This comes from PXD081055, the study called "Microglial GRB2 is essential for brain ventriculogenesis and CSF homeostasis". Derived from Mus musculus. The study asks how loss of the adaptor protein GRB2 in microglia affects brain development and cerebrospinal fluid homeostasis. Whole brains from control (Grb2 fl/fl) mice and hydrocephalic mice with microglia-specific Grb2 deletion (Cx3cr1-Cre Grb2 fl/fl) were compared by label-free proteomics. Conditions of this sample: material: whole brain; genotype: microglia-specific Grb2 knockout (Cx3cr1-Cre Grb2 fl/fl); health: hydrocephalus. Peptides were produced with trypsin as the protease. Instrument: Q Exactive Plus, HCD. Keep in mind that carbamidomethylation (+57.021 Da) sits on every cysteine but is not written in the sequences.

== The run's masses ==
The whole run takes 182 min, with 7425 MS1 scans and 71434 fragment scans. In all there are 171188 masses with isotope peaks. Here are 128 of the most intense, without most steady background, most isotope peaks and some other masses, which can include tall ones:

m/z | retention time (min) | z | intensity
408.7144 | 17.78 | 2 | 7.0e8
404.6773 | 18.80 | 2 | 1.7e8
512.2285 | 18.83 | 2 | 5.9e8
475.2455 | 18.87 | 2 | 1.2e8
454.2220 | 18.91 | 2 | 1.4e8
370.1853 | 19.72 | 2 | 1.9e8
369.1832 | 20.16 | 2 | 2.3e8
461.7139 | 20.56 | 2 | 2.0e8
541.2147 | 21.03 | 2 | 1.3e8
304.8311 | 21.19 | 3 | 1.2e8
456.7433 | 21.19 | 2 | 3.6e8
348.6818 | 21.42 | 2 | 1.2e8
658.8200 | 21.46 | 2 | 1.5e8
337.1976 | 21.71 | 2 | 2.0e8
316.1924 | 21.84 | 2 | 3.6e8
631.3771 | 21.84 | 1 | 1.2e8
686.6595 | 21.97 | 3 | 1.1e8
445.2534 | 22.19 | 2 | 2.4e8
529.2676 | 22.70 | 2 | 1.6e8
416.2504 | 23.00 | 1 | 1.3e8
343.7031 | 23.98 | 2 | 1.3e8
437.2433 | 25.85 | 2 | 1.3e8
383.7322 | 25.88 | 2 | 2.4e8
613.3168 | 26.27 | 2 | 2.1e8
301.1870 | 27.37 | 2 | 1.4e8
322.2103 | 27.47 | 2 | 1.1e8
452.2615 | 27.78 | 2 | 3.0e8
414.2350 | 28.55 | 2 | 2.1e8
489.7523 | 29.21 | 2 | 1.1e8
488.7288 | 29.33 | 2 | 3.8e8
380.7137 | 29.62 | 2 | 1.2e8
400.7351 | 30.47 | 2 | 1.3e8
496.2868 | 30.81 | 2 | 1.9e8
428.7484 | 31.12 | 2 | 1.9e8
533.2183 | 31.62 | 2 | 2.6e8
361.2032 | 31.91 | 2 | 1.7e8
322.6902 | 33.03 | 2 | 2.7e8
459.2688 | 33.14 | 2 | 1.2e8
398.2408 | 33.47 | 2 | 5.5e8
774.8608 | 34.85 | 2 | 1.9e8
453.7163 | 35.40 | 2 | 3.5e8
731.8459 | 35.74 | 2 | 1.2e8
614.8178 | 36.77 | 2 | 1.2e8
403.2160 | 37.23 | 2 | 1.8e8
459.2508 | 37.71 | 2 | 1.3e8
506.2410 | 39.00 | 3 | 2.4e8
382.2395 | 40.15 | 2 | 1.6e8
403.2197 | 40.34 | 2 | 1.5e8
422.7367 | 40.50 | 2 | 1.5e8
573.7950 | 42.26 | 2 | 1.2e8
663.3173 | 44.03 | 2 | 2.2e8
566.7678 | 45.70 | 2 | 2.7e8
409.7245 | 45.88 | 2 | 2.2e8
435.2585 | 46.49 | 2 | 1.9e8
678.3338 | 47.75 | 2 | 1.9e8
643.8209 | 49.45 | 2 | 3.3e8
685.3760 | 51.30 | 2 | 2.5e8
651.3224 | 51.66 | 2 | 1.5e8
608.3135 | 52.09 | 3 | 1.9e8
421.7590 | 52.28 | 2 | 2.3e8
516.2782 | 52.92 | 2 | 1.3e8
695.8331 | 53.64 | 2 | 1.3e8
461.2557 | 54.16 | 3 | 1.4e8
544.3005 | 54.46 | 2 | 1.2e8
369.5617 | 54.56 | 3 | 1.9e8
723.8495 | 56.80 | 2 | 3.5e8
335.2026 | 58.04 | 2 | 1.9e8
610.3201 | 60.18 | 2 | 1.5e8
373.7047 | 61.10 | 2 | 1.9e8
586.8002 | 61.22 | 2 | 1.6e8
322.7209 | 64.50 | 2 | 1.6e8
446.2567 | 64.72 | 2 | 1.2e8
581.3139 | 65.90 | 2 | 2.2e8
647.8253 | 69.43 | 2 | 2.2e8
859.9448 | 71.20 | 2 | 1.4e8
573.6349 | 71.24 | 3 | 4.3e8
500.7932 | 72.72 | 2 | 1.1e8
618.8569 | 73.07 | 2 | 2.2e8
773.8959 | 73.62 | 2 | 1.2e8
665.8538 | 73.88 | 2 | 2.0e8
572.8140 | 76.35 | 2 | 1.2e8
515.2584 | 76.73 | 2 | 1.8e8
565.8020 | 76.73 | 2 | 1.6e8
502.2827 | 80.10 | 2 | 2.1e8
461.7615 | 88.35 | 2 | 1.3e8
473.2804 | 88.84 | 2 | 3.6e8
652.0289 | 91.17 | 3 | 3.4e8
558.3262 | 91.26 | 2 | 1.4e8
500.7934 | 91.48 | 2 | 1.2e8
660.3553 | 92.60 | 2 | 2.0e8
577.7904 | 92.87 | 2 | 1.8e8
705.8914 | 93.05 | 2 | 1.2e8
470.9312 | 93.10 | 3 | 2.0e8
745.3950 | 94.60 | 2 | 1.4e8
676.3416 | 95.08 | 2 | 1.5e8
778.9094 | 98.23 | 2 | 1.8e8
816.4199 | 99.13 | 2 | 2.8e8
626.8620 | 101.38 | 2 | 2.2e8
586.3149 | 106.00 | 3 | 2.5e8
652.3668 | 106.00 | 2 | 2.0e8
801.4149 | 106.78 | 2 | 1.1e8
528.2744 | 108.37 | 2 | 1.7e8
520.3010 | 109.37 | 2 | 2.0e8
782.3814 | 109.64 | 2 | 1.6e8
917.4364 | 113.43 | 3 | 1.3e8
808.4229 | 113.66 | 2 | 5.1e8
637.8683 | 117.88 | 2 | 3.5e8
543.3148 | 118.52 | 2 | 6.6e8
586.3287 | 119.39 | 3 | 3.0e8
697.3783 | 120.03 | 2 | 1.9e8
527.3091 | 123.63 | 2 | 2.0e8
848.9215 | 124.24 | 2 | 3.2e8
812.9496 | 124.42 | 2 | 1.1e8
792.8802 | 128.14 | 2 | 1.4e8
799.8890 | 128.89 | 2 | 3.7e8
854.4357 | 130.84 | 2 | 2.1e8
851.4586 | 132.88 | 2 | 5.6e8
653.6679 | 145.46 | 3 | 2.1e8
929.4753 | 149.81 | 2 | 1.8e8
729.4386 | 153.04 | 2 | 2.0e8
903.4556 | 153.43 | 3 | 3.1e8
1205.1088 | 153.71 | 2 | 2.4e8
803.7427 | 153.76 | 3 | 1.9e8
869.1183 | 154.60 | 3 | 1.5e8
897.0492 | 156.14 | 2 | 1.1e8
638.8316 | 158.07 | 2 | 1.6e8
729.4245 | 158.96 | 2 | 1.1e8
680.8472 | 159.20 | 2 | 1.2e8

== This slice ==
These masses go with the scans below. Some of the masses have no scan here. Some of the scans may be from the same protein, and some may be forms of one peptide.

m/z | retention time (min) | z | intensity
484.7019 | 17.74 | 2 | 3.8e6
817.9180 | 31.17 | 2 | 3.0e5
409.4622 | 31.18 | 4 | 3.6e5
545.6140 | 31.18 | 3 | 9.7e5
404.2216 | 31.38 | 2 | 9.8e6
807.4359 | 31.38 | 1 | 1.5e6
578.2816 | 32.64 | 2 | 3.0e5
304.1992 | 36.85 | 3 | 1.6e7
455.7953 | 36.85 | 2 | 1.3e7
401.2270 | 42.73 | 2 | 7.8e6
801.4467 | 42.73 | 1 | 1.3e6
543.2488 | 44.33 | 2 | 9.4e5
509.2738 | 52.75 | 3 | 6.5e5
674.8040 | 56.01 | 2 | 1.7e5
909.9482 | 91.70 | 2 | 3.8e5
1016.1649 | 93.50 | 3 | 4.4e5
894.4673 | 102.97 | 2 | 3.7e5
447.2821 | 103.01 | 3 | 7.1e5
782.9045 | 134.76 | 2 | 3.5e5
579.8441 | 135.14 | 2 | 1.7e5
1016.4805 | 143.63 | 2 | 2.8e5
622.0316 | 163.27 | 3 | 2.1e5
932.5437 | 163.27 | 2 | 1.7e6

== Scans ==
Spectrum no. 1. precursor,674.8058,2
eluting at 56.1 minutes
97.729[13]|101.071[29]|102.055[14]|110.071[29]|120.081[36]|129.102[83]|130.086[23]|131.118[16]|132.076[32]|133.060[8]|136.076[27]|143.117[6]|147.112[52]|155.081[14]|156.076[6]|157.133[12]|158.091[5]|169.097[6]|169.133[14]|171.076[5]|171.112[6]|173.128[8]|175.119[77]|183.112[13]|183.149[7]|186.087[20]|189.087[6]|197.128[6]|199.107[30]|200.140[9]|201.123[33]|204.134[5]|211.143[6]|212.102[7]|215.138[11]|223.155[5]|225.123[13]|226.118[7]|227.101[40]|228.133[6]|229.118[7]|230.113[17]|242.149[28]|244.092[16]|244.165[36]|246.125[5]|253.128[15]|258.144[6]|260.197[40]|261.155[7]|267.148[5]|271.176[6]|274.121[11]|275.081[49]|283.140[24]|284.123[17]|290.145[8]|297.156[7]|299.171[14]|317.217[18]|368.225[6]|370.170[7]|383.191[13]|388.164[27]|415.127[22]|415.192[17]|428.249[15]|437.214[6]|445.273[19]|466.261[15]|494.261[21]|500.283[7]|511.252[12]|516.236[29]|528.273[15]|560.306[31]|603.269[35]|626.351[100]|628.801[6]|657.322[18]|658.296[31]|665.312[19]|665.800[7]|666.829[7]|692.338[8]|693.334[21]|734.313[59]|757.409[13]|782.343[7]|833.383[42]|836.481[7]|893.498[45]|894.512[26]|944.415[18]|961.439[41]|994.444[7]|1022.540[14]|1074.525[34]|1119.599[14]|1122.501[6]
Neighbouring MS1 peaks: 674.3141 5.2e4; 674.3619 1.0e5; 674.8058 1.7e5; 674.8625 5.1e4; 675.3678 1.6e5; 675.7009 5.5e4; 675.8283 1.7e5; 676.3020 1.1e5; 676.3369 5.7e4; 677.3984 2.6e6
Plausible peptides:
#1 NCLQVMSPEDR, 99%
What each peak is: 101.071 is imm(Q), 102.055 is imm(E), 158.091 is y1-NH3, 175.119 is y1, 275.081 is b2, 290.145 is y2, 388.164 is b3, 516.236 is y4, 603.269 is y5, 665.800 is precursor-H2O++, 734.313 is y6, 833.383 is y7, 944.415 is y8-NH3, 961.439 is y8, 1074.525 is y9

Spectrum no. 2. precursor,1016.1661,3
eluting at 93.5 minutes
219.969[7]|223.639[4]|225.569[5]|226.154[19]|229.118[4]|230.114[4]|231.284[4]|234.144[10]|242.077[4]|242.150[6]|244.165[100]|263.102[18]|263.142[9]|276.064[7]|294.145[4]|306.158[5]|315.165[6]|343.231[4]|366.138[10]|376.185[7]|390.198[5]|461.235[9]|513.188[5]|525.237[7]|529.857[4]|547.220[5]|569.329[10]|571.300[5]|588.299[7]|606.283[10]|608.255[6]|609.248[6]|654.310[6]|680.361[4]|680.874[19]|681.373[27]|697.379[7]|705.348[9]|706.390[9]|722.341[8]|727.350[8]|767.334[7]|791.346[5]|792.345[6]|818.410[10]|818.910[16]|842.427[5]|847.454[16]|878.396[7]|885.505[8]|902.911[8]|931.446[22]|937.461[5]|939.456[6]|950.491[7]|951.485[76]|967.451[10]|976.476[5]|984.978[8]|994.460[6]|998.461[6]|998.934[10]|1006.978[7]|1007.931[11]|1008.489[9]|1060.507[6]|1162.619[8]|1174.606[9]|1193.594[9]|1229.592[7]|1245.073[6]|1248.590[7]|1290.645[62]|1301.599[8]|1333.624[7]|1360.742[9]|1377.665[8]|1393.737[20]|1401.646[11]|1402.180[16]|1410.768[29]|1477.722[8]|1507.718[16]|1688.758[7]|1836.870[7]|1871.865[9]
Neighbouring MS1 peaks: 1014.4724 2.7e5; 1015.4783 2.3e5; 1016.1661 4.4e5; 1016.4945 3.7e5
Plausible peptides:
#1 TVNSSAAAQHPEYLVSTDPEHLEPIDPK selected as M+1, 75%
What each peak is: 226.154 is y2-H2O, 244.165 is y2, 315.165 is b3, 569.329 is y5, 680.361 is y6-H2O, 939.456 is a10, 967.451 is b10, 984.978 is b19++, 1174.606 is y10, 1401.646 is b26++, 1477.722 is y13, 1871.865 is b18

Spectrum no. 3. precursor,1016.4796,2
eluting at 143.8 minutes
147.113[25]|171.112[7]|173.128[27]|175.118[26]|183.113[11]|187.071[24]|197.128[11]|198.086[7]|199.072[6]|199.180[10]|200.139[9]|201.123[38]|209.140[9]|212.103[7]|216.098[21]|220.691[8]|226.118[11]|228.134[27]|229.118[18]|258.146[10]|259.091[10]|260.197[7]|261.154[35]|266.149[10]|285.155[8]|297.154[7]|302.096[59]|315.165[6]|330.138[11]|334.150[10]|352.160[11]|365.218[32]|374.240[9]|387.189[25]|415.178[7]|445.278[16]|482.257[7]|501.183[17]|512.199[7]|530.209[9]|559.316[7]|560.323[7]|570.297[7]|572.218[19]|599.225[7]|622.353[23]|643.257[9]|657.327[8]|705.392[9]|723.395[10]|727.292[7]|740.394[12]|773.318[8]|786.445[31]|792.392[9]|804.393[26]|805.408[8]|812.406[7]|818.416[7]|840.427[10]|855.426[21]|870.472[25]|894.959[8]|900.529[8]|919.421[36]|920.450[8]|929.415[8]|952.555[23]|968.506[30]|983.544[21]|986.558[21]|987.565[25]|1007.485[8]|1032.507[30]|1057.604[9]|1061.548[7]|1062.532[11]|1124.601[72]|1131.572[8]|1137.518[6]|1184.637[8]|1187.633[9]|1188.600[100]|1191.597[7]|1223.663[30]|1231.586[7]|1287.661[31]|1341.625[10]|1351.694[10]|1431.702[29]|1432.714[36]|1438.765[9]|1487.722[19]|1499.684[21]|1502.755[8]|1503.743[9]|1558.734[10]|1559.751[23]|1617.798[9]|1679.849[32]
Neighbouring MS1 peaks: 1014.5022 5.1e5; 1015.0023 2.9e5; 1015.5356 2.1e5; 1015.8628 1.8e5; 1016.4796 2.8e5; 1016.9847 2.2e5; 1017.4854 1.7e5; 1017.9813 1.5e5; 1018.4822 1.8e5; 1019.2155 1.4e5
Plausible peptides:
#1 GEDLDSQVGVIDFSM[+15.9949]YLK, 99%
What each peak is: 147.113 is y1, 187.071 is b2, 260.197 is y2, 285.155 is internal QVG, 297.154 is internal SQV-H2O, 302.096 is b3, 315.165 is internal SQV, 387.189 is a4, 415.178 is b4, 512.199 is b5-H2O, 530.209 is b5, 570.297 is y4, 599.225 is b6-H2O, 657.327 is y5, 727.292 is b7-H2O, 740.394 is y6-CH4SO, 804.393 is y6, 855.426 is y7-CH4SO, 919.421 is y7, 968.506 is y8-CH4SO, 1007.485 is precursor-H2O++, 1032.507 is y8, 1124.601 is y10-CH4SO, 1131.572 is y9, 1188.600 is y10, 1223.663 is y11-CH4SO, 1287.661 is y11, 1502.755 is y13

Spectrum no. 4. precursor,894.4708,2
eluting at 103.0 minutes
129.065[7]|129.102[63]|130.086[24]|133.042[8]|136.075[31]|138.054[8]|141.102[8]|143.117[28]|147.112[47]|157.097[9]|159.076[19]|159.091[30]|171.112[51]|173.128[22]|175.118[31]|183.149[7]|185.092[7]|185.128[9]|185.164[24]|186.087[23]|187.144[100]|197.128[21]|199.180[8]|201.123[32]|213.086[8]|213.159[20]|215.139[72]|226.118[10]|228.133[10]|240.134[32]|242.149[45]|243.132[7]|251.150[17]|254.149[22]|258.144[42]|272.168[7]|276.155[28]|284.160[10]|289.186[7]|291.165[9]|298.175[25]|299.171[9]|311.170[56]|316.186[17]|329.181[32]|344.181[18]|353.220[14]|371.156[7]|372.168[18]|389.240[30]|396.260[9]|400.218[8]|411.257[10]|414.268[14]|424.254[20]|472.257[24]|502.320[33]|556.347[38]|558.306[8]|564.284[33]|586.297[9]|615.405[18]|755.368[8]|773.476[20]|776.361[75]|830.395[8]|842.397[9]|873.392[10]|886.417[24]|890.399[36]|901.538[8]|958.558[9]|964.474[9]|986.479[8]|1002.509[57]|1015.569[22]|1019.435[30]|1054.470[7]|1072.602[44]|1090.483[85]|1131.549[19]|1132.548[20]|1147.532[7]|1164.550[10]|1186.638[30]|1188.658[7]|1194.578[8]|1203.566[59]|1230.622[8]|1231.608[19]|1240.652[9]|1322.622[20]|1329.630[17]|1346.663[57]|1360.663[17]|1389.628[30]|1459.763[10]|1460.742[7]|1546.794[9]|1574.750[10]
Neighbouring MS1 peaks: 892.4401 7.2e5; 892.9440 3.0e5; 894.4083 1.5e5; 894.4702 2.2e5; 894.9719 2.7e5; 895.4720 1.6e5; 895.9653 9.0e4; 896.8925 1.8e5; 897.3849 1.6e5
Plausible peptides:
#1 GLASICNGGGGASALLIEK, 99%
What each peak is: 129.102 is y1-H2O, 130.086 is y1-NH3, 133.042 is imm(C(cam)), 143.117 is a2, 147.112 is y1, 171.112 is b2, 186.087 is internal GGA, 242.149 is b3, 258.144 is y2-H2O, 276.155 is y2, 311.170 is b4-H2O, 329.181 is b4, 389.240 is y3, 424.254 is b5-H2O, 502.320 is y4, 615.405 is y5, 773.476 is y7, 830.395 is b9, 901.538 is y9, 958.558 is y10, 1015.569 is y11, 1072.602 is y12, 1186.638 is y13, 1329.630 is y14-NH3, 1346.663 is y14, 1459.763 is y15, 1546.794 is y16

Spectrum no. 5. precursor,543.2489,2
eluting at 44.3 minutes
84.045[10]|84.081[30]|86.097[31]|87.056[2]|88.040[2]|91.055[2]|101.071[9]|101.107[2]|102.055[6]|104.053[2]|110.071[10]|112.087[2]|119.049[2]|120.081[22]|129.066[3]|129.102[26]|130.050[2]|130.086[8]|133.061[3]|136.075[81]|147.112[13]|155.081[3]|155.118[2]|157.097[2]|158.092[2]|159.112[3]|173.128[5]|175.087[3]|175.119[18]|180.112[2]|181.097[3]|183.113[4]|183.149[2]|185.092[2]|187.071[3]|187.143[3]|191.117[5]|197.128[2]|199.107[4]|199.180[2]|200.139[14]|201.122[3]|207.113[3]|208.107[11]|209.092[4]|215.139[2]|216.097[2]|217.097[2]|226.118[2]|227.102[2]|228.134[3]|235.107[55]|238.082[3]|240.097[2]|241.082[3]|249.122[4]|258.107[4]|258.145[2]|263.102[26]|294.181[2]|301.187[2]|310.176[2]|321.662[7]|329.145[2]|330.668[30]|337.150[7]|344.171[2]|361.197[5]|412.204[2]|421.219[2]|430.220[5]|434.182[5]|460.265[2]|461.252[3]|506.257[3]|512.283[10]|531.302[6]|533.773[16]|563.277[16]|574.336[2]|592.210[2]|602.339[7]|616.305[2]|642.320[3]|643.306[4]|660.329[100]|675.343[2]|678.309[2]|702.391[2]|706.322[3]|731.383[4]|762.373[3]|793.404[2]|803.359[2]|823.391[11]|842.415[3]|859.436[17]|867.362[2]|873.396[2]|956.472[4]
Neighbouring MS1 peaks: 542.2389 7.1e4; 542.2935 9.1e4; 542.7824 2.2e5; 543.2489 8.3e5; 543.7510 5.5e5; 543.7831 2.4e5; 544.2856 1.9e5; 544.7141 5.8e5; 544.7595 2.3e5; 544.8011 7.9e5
Plausible peptides:
#1 DFYPGTTER, 99%
What each peak is: 84.045 is imm(E-H2O), 88.040 is a1, 102.055 is imm(E), 112.087 is imm(R-NH3), 120.081 is imm(F), 136.075 is imm(Y), 155.081 is internal PG, 158.092 is y1-NH3, 175.119 is y1, 235.107 is a2, 263.102 is b2, 321.662 is y6-H2O++, 330.668 is y6++, 412.204 is y7++, 506.257 is y4, 563.277 is y5, 642.320 is y6-H2O, 643.306 is y6-NH3, 660.329 is y6, 823.391 is y7
Looks chimeric with: QPQEAAVWR, charge 2, m/z 542.78; its peaks: 226.118 is b2, 361.197 is y2, 460.265 is y3, 531.302 is y4, 602.339 is y5, 731.383 is y6, 859.436 is y7

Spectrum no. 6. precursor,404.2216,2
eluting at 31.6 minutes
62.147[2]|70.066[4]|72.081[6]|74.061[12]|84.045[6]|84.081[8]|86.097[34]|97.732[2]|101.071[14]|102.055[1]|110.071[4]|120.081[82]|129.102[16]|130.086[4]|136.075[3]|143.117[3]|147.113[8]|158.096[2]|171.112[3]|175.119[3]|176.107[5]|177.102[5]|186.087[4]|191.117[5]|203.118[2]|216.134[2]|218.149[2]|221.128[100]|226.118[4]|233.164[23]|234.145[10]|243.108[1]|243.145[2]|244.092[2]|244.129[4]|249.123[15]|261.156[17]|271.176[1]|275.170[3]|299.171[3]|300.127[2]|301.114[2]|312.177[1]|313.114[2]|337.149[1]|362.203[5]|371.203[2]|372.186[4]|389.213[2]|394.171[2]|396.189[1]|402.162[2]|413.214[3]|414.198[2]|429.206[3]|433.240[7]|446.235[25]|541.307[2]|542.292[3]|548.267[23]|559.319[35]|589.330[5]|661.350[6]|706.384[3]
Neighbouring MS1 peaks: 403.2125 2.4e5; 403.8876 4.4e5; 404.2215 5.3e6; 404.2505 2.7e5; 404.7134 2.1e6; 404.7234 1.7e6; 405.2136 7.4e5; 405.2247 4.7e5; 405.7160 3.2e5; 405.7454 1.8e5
Plausible peptides:
#1 TFLGQNK, 99%
What each peak is: 74.061 is a1, 84.045 is imm(Q-NH3), 84.081 is imm(K-NH3), 86.097 is imm(L/I), 101.071 is imm(Q), 120.081 is imm(F), 129.102 is y1-H2O, 130.086 is y1-NH3, 143.117 is internal LG-CO, 147.113 is y1, 171.112 is internal LG, 186.087 is internal GQ, 221.128 is a2, 243.108 is internal QN, 243.145 is y2-H2O, 244.129 is y2-NH3, 249.123 is b2, 261.156 is y2, 299.171 is internal LGQ, 300.127 is internal GQN, 362.203 is b3, 371.203 is y3-H2O, 372.186 is y3-NH3, 389.213 is y3, 413.214 is internal LGQN, 429.206 is y4-NH3, 446.235 is y4, 542.292 is y5-NH3, 559.319 is y5, 706.384 is y6

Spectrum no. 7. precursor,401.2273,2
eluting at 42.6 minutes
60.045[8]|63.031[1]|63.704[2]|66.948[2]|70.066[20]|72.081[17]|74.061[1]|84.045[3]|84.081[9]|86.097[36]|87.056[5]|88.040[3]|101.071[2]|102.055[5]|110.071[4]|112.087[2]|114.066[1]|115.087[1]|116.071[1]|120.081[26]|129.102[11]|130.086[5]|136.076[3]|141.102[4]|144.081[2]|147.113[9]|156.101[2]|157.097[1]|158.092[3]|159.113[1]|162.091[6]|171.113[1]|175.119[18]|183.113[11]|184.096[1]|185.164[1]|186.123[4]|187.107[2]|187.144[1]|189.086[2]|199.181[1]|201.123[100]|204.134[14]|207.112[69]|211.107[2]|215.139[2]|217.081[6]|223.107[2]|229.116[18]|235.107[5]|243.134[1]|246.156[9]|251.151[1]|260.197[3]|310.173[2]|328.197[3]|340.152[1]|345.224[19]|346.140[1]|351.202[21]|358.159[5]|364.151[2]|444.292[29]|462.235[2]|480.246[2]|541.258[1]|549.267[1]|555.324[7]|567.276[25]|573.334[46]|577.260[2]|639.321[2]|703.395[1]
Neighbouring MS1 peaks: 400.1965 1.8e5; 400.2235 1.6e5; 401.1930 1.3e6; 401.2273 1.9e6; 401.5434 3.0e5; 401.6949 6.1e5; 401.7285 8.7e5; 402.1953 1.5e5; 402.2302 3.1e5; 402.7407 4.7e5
Plausible peptides:
#1 DLEVVAR, 99%
What each peak is: 72.081 is imm(V), 84.045 is imm(E-H2O), 86.097 is imm(L/I), 88.040 is a1, 102.055 is imm(E), 112.087 is imm(R-NH3), 158.092 is y1-NH3, 171.113 is internal VA, 175.119 is y1, 201.123 is a2, 211.107 is b2-H2O, 215.139 is internal LE-CO, 229.116 is b2, 243.134 is internal LE, 246.156 is y2, 328.197 is y3-NH3, 340.152 is b3-H2O, 345.224 is y3, 358.159 is b3, 444.292 is y4, 555.324 is y5-H2O, 573.334 is y5

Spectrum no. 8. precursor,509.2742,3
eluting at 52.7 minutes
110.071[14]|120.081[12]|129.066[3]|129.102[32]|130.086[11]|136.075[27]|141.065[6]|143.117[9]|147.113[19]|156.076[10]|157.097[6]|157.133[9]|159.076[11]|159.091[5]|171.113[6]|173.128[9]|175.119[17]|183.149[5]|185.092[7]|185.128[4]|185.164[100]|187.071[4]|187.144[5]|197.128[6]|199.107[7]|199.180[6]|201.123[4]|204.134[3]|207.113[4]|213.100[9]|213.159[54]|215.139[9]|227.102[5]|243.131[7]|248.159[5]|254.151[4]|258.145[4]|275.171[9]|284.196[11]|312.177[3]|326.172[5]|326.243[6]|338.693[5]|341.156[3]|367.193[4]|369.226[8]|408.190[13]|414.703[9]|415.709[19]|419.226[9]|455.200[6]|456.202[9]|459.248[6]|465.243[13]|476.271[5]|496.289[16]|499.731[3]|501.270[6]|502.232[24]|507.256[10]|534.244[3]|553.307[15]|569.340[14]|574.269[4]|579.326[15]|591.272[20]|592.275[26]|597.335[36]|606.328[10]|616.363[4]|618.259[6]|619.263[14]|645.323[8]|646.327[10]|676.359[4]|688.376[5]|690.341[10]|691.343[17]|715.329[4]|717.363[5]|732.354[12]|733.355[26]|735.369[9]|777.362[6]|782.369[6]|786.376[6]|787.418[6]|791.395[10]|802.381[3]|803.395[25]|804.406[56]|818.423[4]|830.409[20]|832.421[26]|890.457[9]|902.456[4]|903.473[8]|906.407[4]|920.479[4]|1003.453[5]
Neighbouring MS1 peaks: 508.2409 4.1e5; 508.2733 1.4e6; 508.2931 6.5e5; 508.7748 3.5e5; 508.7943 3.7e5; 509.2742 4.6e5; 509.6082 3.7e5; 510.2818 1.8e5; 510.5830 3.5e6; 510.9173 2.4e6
Plausible peptides:
#1 RPLETPPEVVCTK, 99%
What each peak is: 129.102 is y1-H2O, 130.086 is y1-NH3, 147.113 is y1, 175.119 is b3-H2O++, 248.159 is y2, 326.172 is internal PEV, 338.693 is b6-H2O++, 408.190 is y3, 465.243 is y8++, 496.289 is b4, 501.270 is b9-H2O++, 507.256 is y4, 569.340 is a5, 579.326 is b5-H2O, 597.335 is b5, 606.328 is y5, 676.359 is y12-H2O++, 690.341 is b12++, 717.363 is y6-H2O, 735.369 is y6, 832.421 is y7, 902.456 is b8-H2O, 920.479 is b8

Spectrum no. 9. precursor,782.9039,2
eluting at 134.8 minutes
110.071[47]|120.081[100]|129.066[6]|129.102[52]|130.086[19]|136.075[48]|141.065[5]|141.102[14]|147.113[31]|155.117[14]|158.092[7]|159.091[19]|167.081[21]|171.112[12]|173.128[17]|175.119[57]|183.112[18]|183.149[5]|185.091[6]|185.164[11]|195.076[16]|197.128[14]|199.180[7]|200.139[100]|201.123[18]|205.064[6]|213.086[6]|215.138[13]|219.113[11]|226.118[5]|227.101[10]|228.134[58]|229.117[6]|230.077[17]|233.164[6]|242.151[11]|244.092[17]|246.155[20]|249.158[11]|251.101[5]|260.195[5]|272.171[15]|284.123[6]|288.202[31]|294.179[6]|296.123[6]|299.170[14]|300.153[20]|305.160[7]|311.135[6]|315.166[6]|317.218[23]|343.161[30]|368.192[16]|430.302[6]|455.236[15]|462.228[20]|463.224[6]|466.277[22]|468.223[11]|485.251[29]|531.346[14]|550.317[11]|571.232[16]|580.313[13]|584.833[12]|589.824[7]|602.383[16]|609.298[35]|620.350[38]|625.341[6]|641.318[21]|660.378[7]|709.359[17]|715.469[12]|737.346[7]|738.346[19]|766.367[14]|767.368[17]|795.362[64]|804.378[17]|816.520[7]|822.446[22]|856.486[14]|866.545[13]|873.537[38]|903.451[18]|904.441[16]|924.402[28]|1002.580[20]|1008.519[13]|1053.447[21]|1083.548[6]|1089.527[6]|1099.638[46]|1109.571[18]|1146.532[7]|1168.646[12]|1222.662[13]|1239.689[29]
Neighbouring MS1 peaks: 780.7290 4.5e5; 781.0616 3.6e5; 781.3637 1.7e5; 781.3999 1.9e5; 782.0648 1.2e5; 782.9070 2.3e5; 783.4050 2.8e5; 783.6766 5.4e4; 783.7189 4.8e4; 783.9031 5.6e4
Plausible peptides:
#1 NDLLTWIENPPPR, 90%
What each peak is: 158.092 is y1-NH3, 159.091 is imm(W), 175.119 is y1, 230.077 is b2, 272.171 is y2, 315.166 is a3, 343.161 is b3, 466.277 is y4, 709.359 is y6, 822.446 is y7, 1008.519 is y8, 1109.571 is y9, 1222.662 is y10

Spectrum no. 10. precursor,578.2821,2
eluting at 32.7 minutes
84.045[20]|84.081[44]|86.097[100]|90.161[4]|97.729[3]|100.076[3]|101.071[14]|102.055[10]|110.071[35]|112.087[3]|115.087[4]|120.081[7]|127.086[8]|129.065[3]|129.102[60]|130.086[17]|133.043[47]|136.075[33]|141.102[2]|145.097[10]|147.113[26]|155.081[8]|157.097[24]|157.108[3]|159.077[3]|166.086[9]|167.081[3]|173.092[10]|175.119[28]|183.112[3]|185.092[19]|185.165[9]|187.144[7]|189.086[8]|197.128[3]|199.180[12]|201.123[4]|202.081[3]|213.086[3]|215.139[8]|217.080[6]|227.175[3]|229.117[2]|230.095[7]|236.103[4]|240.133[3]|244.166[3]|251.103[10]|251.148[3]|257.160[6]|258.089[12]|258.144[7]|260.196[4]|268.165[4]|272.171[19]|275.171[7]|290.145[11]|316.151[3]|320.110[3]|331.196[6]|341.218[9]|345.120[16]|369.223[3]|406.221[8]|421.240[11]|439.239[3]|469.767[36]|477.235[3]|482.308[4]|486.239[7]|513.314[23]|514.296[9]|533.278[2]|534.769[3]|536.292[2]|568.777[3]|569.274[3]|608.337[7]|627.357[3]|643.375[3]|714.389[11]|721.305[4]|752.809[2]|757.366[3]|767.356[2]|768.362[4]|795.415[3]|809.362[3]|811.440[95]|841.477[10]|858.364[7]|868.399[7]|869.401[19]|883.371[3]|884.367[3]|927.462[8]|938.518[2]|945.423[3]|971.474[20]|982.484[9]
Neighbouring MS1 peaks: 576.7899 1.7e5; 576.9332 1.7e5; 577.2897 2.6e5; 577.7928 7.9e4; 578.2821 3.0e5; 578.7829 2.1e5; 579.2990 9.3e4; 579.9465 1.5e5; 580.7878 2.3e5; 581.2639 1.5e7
Plausible peptides:
#1 SPCPSNPIQR, 99%
What each peak is: 84.045 is imm(Q-NH3), 86.097 is imm(L/I), 101.071 is imm(Q), 112.087 is imm(R-NH3), 133.043 is imm(C(cam)), 157.097 is a2, 157.108 is y1-H2O, 167.081 is b2-H2O, 175.119 is y1, 185.092 is b2, 345.120 is b3, 406.221 is y7++, 477.235 is y8-H2O++, 486.239 is y8++, 513.314 is y4, 534.769 is y9++, 569.274 is precursor-H2O++, 627.357 is y5, 714.389 is y6, 811.440 is y7, 971.474 is y8

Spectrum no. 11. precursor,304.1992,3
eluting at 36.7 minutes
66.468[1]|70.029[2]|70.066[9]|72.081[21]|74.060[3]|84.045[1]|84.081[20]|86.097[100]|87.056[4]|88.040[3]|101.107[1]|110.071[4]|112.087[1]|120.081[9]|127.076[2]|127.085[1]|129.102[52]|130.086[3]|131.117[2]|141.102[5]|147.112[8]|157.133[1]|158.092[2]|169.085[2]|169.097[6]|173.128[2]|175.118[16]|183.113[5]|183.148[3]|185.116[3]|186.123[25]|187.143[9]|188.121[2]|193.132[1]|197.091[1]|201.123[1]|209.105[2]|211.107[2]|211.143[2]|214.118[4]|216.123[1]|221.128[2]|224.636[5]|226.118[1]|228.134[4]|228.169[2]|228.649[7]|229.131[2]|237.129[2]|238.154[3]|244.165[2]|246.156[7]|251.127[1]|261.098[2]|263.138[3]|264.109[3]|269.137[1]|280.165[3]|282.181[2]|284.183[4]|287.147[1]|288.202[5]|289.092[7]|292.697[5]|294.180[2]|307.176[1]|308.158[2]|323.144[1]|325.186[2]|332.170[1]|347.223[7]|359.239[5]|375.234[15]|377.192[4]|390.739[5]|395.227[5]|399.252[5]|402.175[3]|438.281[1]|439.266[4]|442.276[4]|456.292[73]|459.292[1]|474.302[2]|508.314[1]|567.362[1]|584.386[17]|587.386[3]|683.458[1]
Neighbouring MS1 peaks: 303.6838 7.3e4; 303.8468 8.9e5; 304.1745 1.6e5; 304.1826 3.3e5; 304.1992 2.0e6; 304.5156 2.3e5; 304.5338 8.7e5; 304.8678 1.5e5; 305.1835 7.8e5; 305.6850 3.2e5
Plausible peptides:
#1 LNVKPLAR, 99%
What each peak is: 70.066 is imm(P), 72.081 is imm(V), 84.081 is imm(K-NH3), 86.097 is imm(L/I), 87.056 is imm(N), 101.107 is imm(K), 112.087 is imm(R-NH3), 158.092 is y1-NH3, 175.118 is y1, 183.148 is internal PL-CO, 186.123 is internal NV-CO, 211.107 is b2-NH3, 211.143 is internal PL, 214.118 is internal NV, 228.134 is b2, 228.169 is internal VK, 228.649 is y4++, 229.131 is y2-NH3, 246.156 is y2, 282.181 is internal PLA, 284.183 is y5-NH3++, 292.697 is y5++, 359.239 is y3, 390.739 is y7-NH3++, 399.252 is y7++, 438.281 is y4-H2O, 439.266 is y4-NH3, 456.292 is y4, 567.362 is y5-NH3, 584.386 is y5, 683.458 is y6

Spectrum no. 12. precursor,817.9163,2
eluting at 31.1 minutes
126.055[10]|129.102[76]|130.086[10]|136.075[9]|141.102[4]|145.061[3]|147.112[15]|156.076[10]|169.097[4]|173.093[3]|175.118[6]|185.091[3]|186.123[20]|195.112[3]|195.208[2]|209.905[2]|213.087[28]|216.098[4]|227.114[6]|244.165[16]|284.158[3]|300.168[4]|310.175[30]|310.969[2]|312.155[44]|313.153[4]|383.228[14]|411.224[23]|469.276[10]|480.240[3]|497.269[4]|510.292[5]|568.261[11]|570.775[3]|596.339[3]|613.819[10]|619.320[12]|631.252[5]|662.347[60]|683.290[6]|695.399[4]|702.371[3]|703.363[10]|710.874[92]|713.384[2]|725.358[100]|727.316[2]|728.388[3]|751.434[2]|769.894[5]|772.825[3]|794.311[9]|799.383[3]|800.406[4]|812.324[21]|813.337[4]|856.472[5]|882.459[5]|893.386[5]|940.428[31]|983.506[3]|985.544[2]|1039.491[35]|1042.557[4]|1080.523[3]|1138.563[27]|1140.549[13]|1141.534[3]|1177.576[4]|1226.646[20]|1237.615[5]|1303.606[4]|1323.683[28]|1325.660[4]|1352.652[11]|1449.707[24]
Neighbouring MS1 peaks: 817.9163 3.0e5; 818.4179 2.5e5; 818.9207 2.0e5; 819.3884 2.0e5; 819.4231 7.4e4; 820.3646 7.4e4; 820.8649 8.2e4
Plausible peptides:
#1 GKPDVVVKEDEEYK, 99%
What each peak is: 129.102 is y1-H2O, 130.086 is y1-NH3, 136.075 is imm(Y), 147.112 is y1, 169.097 is b2-NH3, 185.091 is internal PD-CO, 186.123 is b2, 213.087 is internal PD, 310.175 is y2, 312.155 is internal PDV, 411.224 is internal PDVV, 469.276 is a5, 480.240 is b5-NH3, 497.269 is b5, 510.292 is internal PDVVV, 568.261 is y4, 596.339 is b6, 619.320 is y10++, 683.290 is y5, 695.399 is b7, 725.358 is y12++, 794.311 is y6-H2O, 812.324 is y6, 940.428 is y7, 1039.491 is y8, 1138.563 is y9, 1237.615 is y10, 1325.660 is b12, 1352.652 is y11, 1449.707 is y12

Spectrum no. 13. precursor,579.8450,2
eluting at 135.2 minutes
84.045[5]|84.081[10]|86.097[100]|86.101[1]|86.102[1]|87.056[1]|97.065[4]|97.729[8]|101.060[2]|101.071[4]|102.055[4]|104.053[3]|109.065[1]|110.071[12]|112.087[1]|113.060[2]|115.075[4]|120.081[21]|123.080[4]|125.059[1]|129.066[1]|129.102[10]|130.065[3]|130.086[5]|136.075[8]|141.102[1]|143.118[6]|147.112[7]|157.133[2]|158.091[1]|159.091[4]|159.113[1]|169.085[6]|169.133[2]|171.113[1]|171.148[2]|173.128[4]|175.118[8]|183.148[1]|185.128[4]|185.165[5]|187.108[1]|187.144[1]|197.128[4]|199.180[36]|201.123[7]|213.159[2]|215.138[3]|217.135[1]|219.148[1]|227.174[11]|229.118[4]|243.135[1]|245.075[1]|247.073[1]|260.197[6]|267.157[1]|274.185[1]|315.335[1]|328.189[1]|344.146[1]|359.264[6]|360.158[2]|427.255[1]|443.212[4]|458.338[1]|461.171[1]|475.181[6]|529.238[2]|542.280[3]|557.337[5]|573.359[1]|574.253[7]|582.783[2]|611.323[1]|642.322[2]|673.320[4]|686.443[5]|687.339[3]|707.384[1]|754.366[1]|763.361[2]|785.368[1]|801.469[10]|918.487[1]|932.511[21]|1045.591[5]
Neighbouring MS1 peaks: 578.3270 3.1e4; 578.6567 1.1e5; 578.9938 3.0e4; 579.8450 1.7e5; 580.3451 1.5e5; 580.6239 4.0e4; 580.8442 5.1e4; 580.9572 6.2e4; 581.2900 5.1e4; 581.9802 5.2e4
Plausible peptides:
#1 ILMDLDVVLK, 99%
What each peak is: 84.081 is imm(K-NH3), 86.097 is imm(L/I), 104.053 is imm(M), 129.102 is y1-H2O, 130.086 is y1-NH3, 147.112 is y1, 185.165 is internal VL-CO, 199.180 is a2, 201.123 is internal DL-CO, 213.159 is internal VL, 227.174 is b2, 229.118 is internal DL, 247.073 is internal MD, 260.197 is y2, 328.189 is internal LDV, 344.146 is internal DLD, 359.264 is y3, 360.158 is internal LMD, 427.255 is internal LDVV, 443.212 is internal DLDV, 475.181 is internal MDLD, 573.359 is y5, 686.443 is y6, 801.469 is y7, 932.511 is y8, 1045.591 is y9

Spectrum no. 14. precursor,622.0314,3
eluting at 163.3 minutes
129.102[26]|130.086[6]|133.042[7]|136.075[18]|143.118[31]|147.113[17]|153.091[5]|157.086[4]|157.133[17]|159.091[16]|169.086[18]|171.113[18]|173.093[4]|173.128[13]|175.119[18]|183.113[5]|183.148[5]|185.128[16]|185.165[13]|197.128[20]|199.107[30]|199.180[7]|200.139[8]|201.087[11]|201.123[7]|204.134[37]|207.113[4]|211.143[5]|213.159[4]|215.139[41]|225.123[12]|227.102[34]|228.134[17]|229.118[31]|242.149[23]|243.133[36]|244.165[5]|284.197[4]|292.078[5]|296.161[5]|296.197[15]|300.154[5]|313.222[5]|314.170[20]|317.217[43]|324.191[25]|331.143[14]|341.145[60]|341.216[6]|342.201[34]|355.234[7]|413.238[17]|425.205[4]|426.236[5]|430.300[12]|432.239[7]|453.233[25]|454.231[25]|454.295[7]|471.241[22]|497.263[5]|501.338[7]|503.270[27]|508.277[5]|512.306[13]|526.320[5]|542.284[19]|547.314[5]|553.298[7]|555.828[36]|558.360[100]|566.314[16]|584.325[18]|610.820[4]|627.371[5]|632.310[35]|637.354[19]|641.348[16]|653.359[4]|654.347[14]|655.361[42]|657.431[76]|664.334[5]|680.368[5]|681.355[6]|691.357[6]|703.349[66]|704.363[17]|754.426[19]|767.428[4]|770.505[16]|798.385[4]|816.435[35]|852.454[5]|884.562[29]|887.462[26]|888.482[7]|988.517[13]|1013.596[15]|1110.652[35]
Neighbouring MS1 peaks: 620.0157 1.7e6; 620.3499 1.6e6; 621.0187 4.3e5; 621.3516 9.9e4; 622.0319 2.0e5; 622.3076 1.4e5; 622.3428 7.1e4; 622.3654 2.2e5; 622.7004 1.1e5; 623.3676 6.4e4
Plausible peptides:
#1 ELVEIAVPENLVGAILGK, 99%
What each peak is: 129.102 is y1-H2O, 130.086 is y1-NH3, 143.118 is internal AV-CO, 147.113 is y1, 157.133 is internal IA-CO, 171.113 is internal AV, 185.128 is internal IA, 185.165 is internal LV-CO, 197.128 is internal VP, 199.107 is internal PE-CO, 200.139 is internal NL-CO, 201.123 is internal VE-CO, 204.134 is y2, 213.159 is internal LV, 215.139 is a2, 225.123 is b2-H2O, 227.102 is internal PE, 228.134 is internal NL, 229.118 is internal VE, 242.149 is internal GAI, 243.133 is b2, 284.197 is internal IAV, 296.161 is internal EIA-H2O, 314.170 is internal EIA, 317.217 is y3, 324.191 is b3-H2O, 341.145 is internal PEN, 341.216 is internal LVGA, 342.201 is b3, 355.234 is internal GAIL, 413.238 is internal VEIA, 430.300 is y4, 453.233 is b4-H2O, 454.231 is internal PENL, 471.241 is b4, 501.338 is y5, 547.314 is y11-NH3++, 553.298 is internal PENLV, 555.828 is y11++, 558.360 is y6, 566.314 is b5-H2O, 584.325 is b5, 627.371 is a6, 637.354 is b6-H2O, 655.361 is b6, 657.431 is y7, 754.426 is b7, 770.505 is y8, 884.562 is y9, 1013.596 is y10, 1110.652 is y11

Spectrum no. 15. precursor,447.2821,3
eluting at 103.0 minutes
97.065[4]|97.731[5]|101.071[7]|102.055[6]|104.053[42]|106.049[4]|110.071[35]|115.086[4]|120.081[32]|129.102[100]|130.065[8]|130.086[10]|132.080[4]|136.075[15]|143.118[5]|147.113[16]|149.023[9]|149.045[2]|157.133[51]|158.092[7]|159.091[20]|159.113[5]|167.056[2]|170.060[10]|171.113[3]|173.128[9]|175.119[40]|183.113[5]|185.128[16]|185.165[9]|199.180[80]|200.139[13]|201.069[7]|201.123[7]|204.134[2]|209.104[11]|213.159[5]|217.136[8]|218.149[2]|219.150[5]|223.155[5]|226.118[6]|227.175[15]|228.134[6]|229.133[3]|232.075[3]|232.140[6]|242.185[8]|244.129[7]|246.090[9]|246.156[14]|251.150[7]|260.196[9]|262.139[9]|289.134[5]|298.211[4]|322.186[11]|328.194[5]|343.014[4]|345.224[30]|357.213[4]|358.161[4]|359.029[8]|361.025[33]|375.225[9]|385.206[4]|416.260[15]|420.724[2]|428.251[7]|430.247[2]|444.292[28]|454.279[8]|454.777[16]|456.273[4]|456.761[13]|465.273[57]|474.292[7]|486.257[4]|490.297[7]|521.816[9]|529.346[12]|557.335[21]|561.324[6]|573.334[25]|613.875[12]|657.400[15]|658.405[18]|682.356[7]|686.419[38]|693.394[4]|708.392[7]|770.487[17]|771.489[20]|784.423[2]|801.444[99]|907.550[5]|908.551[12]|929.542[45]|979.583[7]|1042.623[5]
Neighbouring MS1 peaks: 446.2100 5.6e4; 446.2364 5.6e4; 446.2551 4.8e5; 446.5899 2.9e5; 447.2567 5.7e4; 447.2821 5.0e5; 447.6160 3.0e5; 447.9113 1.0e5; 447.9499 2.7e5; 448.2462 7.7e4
Compared with scan 7, this peptide measures about 538.38 Da heavier. Shared peaks include scan 7's y1, y2, y3, y4 and y5.
Plausible peptides:
#1 IIAIKDLEVVAR, 99%
What each peak is: 102.055 is imm(E), 158.092 is y1-NH3, 175.119 is y1, 199.180 is a2, 227.175 is b2, 246.156 is y2, 298.211 is b3, 328.194 is y3-NH3, 345.224 is y3, 357.213 is internal IKD, 358.161 is internal DLE, 428.251 is internal AIKD, 444.292 is y4, 456.273 is y8-H2O++, 456.761 is y8-NH3++, 465.273 is y8++, 486.257 is internal KDLE, 521.816 is y9++, 557.335 is y10++, 573.334 is y5, 613.875 is y11++, 686.419 is y6, 784.423 is y7-NH3, 801.444 is y7, 929.542 is y8, 1042.623 is y9
Looks chimeric with: MNIAHLQLALGR, charge 3, m/z 446.26; its peaks: 232.140 is y2, 246.090 is b2, 416.260 is y4, 529.346 is y5, 657.400 is y6, 770.487 is y7, 907.550 is y8

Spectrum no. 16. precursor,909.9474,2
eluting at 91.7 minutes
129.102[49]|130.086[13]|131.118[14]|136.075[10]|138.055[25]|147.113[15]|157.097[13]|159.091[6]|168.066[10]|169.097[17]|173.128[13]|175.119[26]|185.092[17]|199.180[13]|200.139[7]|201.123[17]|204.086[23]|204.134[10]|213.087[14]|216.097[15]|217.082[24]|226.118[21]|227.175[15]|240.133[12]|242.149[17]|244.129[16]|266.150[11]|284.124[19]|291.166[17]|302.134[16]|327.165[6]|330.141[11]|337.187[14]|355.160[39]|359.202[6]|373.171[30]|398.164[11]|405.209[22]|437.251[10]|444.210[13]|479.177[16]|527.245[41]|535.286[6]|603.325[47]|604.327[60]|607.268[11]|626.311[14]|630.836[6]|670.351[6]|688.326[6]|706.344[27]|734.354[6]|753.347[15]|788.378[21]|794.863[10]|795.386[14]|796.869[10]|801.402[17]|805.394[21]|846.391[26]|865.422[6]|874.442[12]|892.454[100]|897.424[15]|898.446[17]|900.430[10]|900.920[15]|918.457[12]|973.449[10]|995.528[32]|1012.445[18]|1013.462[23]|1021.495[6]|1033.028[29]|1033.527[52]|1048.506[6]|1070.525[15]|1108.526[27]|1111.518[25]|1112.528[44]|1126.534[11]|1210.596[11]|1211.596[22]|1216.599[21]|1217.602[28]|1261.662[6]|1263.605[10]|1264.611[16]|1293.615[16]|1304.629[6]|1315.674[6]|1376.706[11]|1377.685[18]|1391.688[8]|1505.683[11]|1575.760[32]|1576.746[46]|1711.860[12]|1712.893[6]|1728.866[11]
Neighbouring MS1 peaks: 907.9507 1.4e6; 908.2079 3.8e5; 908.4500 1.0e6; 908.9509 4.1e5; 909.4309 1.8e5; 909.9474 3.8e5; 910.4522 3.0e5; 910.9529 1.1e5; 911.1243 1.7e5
Plausible peptides:
#1 LLSPDGQSEPPYTTWK, 99%
What each peak is: 129.102 is y1-H2O, 130.086 is y1-NH3, 136.075 is imm(Y), 147.113 is y1, 159.091 is imm(W), 199.180 is a2, 227.175 is b2, 535.286 is y4, 753.347 is y13++, 796.869 is y14++, 874.442 is y7-H2O, 892.454 is y7, 1021.495 is y8, 1108.526 is y9, 1293.615 is y11, 1505.683 is y13

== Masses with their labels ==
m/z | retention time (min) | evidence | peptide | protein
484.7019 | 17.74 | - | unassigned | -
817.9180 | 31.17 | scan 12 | GKPDVVVKEDEEYK | Acat1
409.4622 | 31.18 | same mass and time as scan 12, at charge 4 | GKPDVVVKEDEEYK | Acat1
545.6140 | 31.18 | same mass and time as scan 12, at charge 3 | GKPDVVVKEDEEYK | Acat1
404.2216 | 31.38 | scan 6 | TFLGQNK | Rufy3
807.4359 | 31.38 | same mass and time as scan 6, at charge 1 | TFLGQNK | Rufy3
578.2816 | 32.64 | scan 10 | SPCPSNPIQR | Adhfe1
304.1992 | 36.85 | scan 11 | LNVKPLAR | Acat1
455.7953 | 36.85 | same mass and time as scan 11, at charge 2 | LNVKPLAR | Acat1
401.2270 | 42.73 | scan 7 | DLEVVAR | Slc1a2
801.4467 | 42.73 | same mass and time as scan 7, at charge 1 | DLEVVAR | Slc1a2
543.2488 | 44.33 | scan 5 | DFYPGTTER | Nova2 (or a close relative)
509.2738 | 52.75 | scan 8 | RPLETPPEVVCTK | Nova2
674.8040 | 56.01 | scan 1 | NCLQVMSPEDR | Rabepk
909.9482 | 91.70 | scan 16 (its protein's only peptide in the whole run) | LLSPDGQSEPPYTTWK | Noct (rests on one peptide)
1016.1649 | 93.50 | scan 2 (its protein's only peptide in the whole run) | TVNSSAAAQHPEYLVSTDPEHLEPIDPK selected as M+1 (uncertain) | Noct, if the peptide is right (rests on one peptide)
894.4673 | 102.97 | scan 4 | GLASICNGGGGASALLIEK | Acat1
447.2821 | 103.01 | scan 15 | IIAIKDLEVVAR | Slc1a2
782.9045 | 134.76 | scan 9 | NDLLTWIENPPPR | Agt
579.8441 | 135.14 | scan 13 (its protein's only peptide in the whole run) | ILMDLDVVLK | Map2k7 (rests on one peptide)
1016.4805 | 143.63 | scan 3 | GEDLDSQVGVIDFSM[+15.9949]YLK | Rufy3 (or a close relative)
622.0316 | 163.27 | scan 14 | ELVEIAVPENLVGAILGK | Nova2
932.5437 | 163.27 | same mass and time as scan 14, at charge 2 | ELVEIAVPENLVGAILGK | Nova2

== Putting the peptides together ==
- Scans 3 and 6: 2 peptides of Protein RUFY3 (Rufy3, Q9D394). These scans cover residues 121-127 and 226-243 of its 469 residues. 1 of the peptides could also come from a close relative.
- Scans 4, 11 and 12: 3 peptides of Acetyl-CoA acetyltransferase, mitochondrial (Acat1, Q8QZT1). These scans cover residues 241-254, 301-308 and 405-423 of its 424 residues.
- Scans 5, 8 and 14: 3 peptides of RNA-binding protein Nova-2 (Nova2, A0A1W2P872). These scans cover residues 11-23, 73-81 and 407-424 of its 492 residues. 1 of the peptides could also come from a close relative.
- Scans 7 and 15: 2 peptides of Excitatory amino acid transporter 2 (Slc1a2, P43006). These scans cover residues 299-310 of its 572 residues.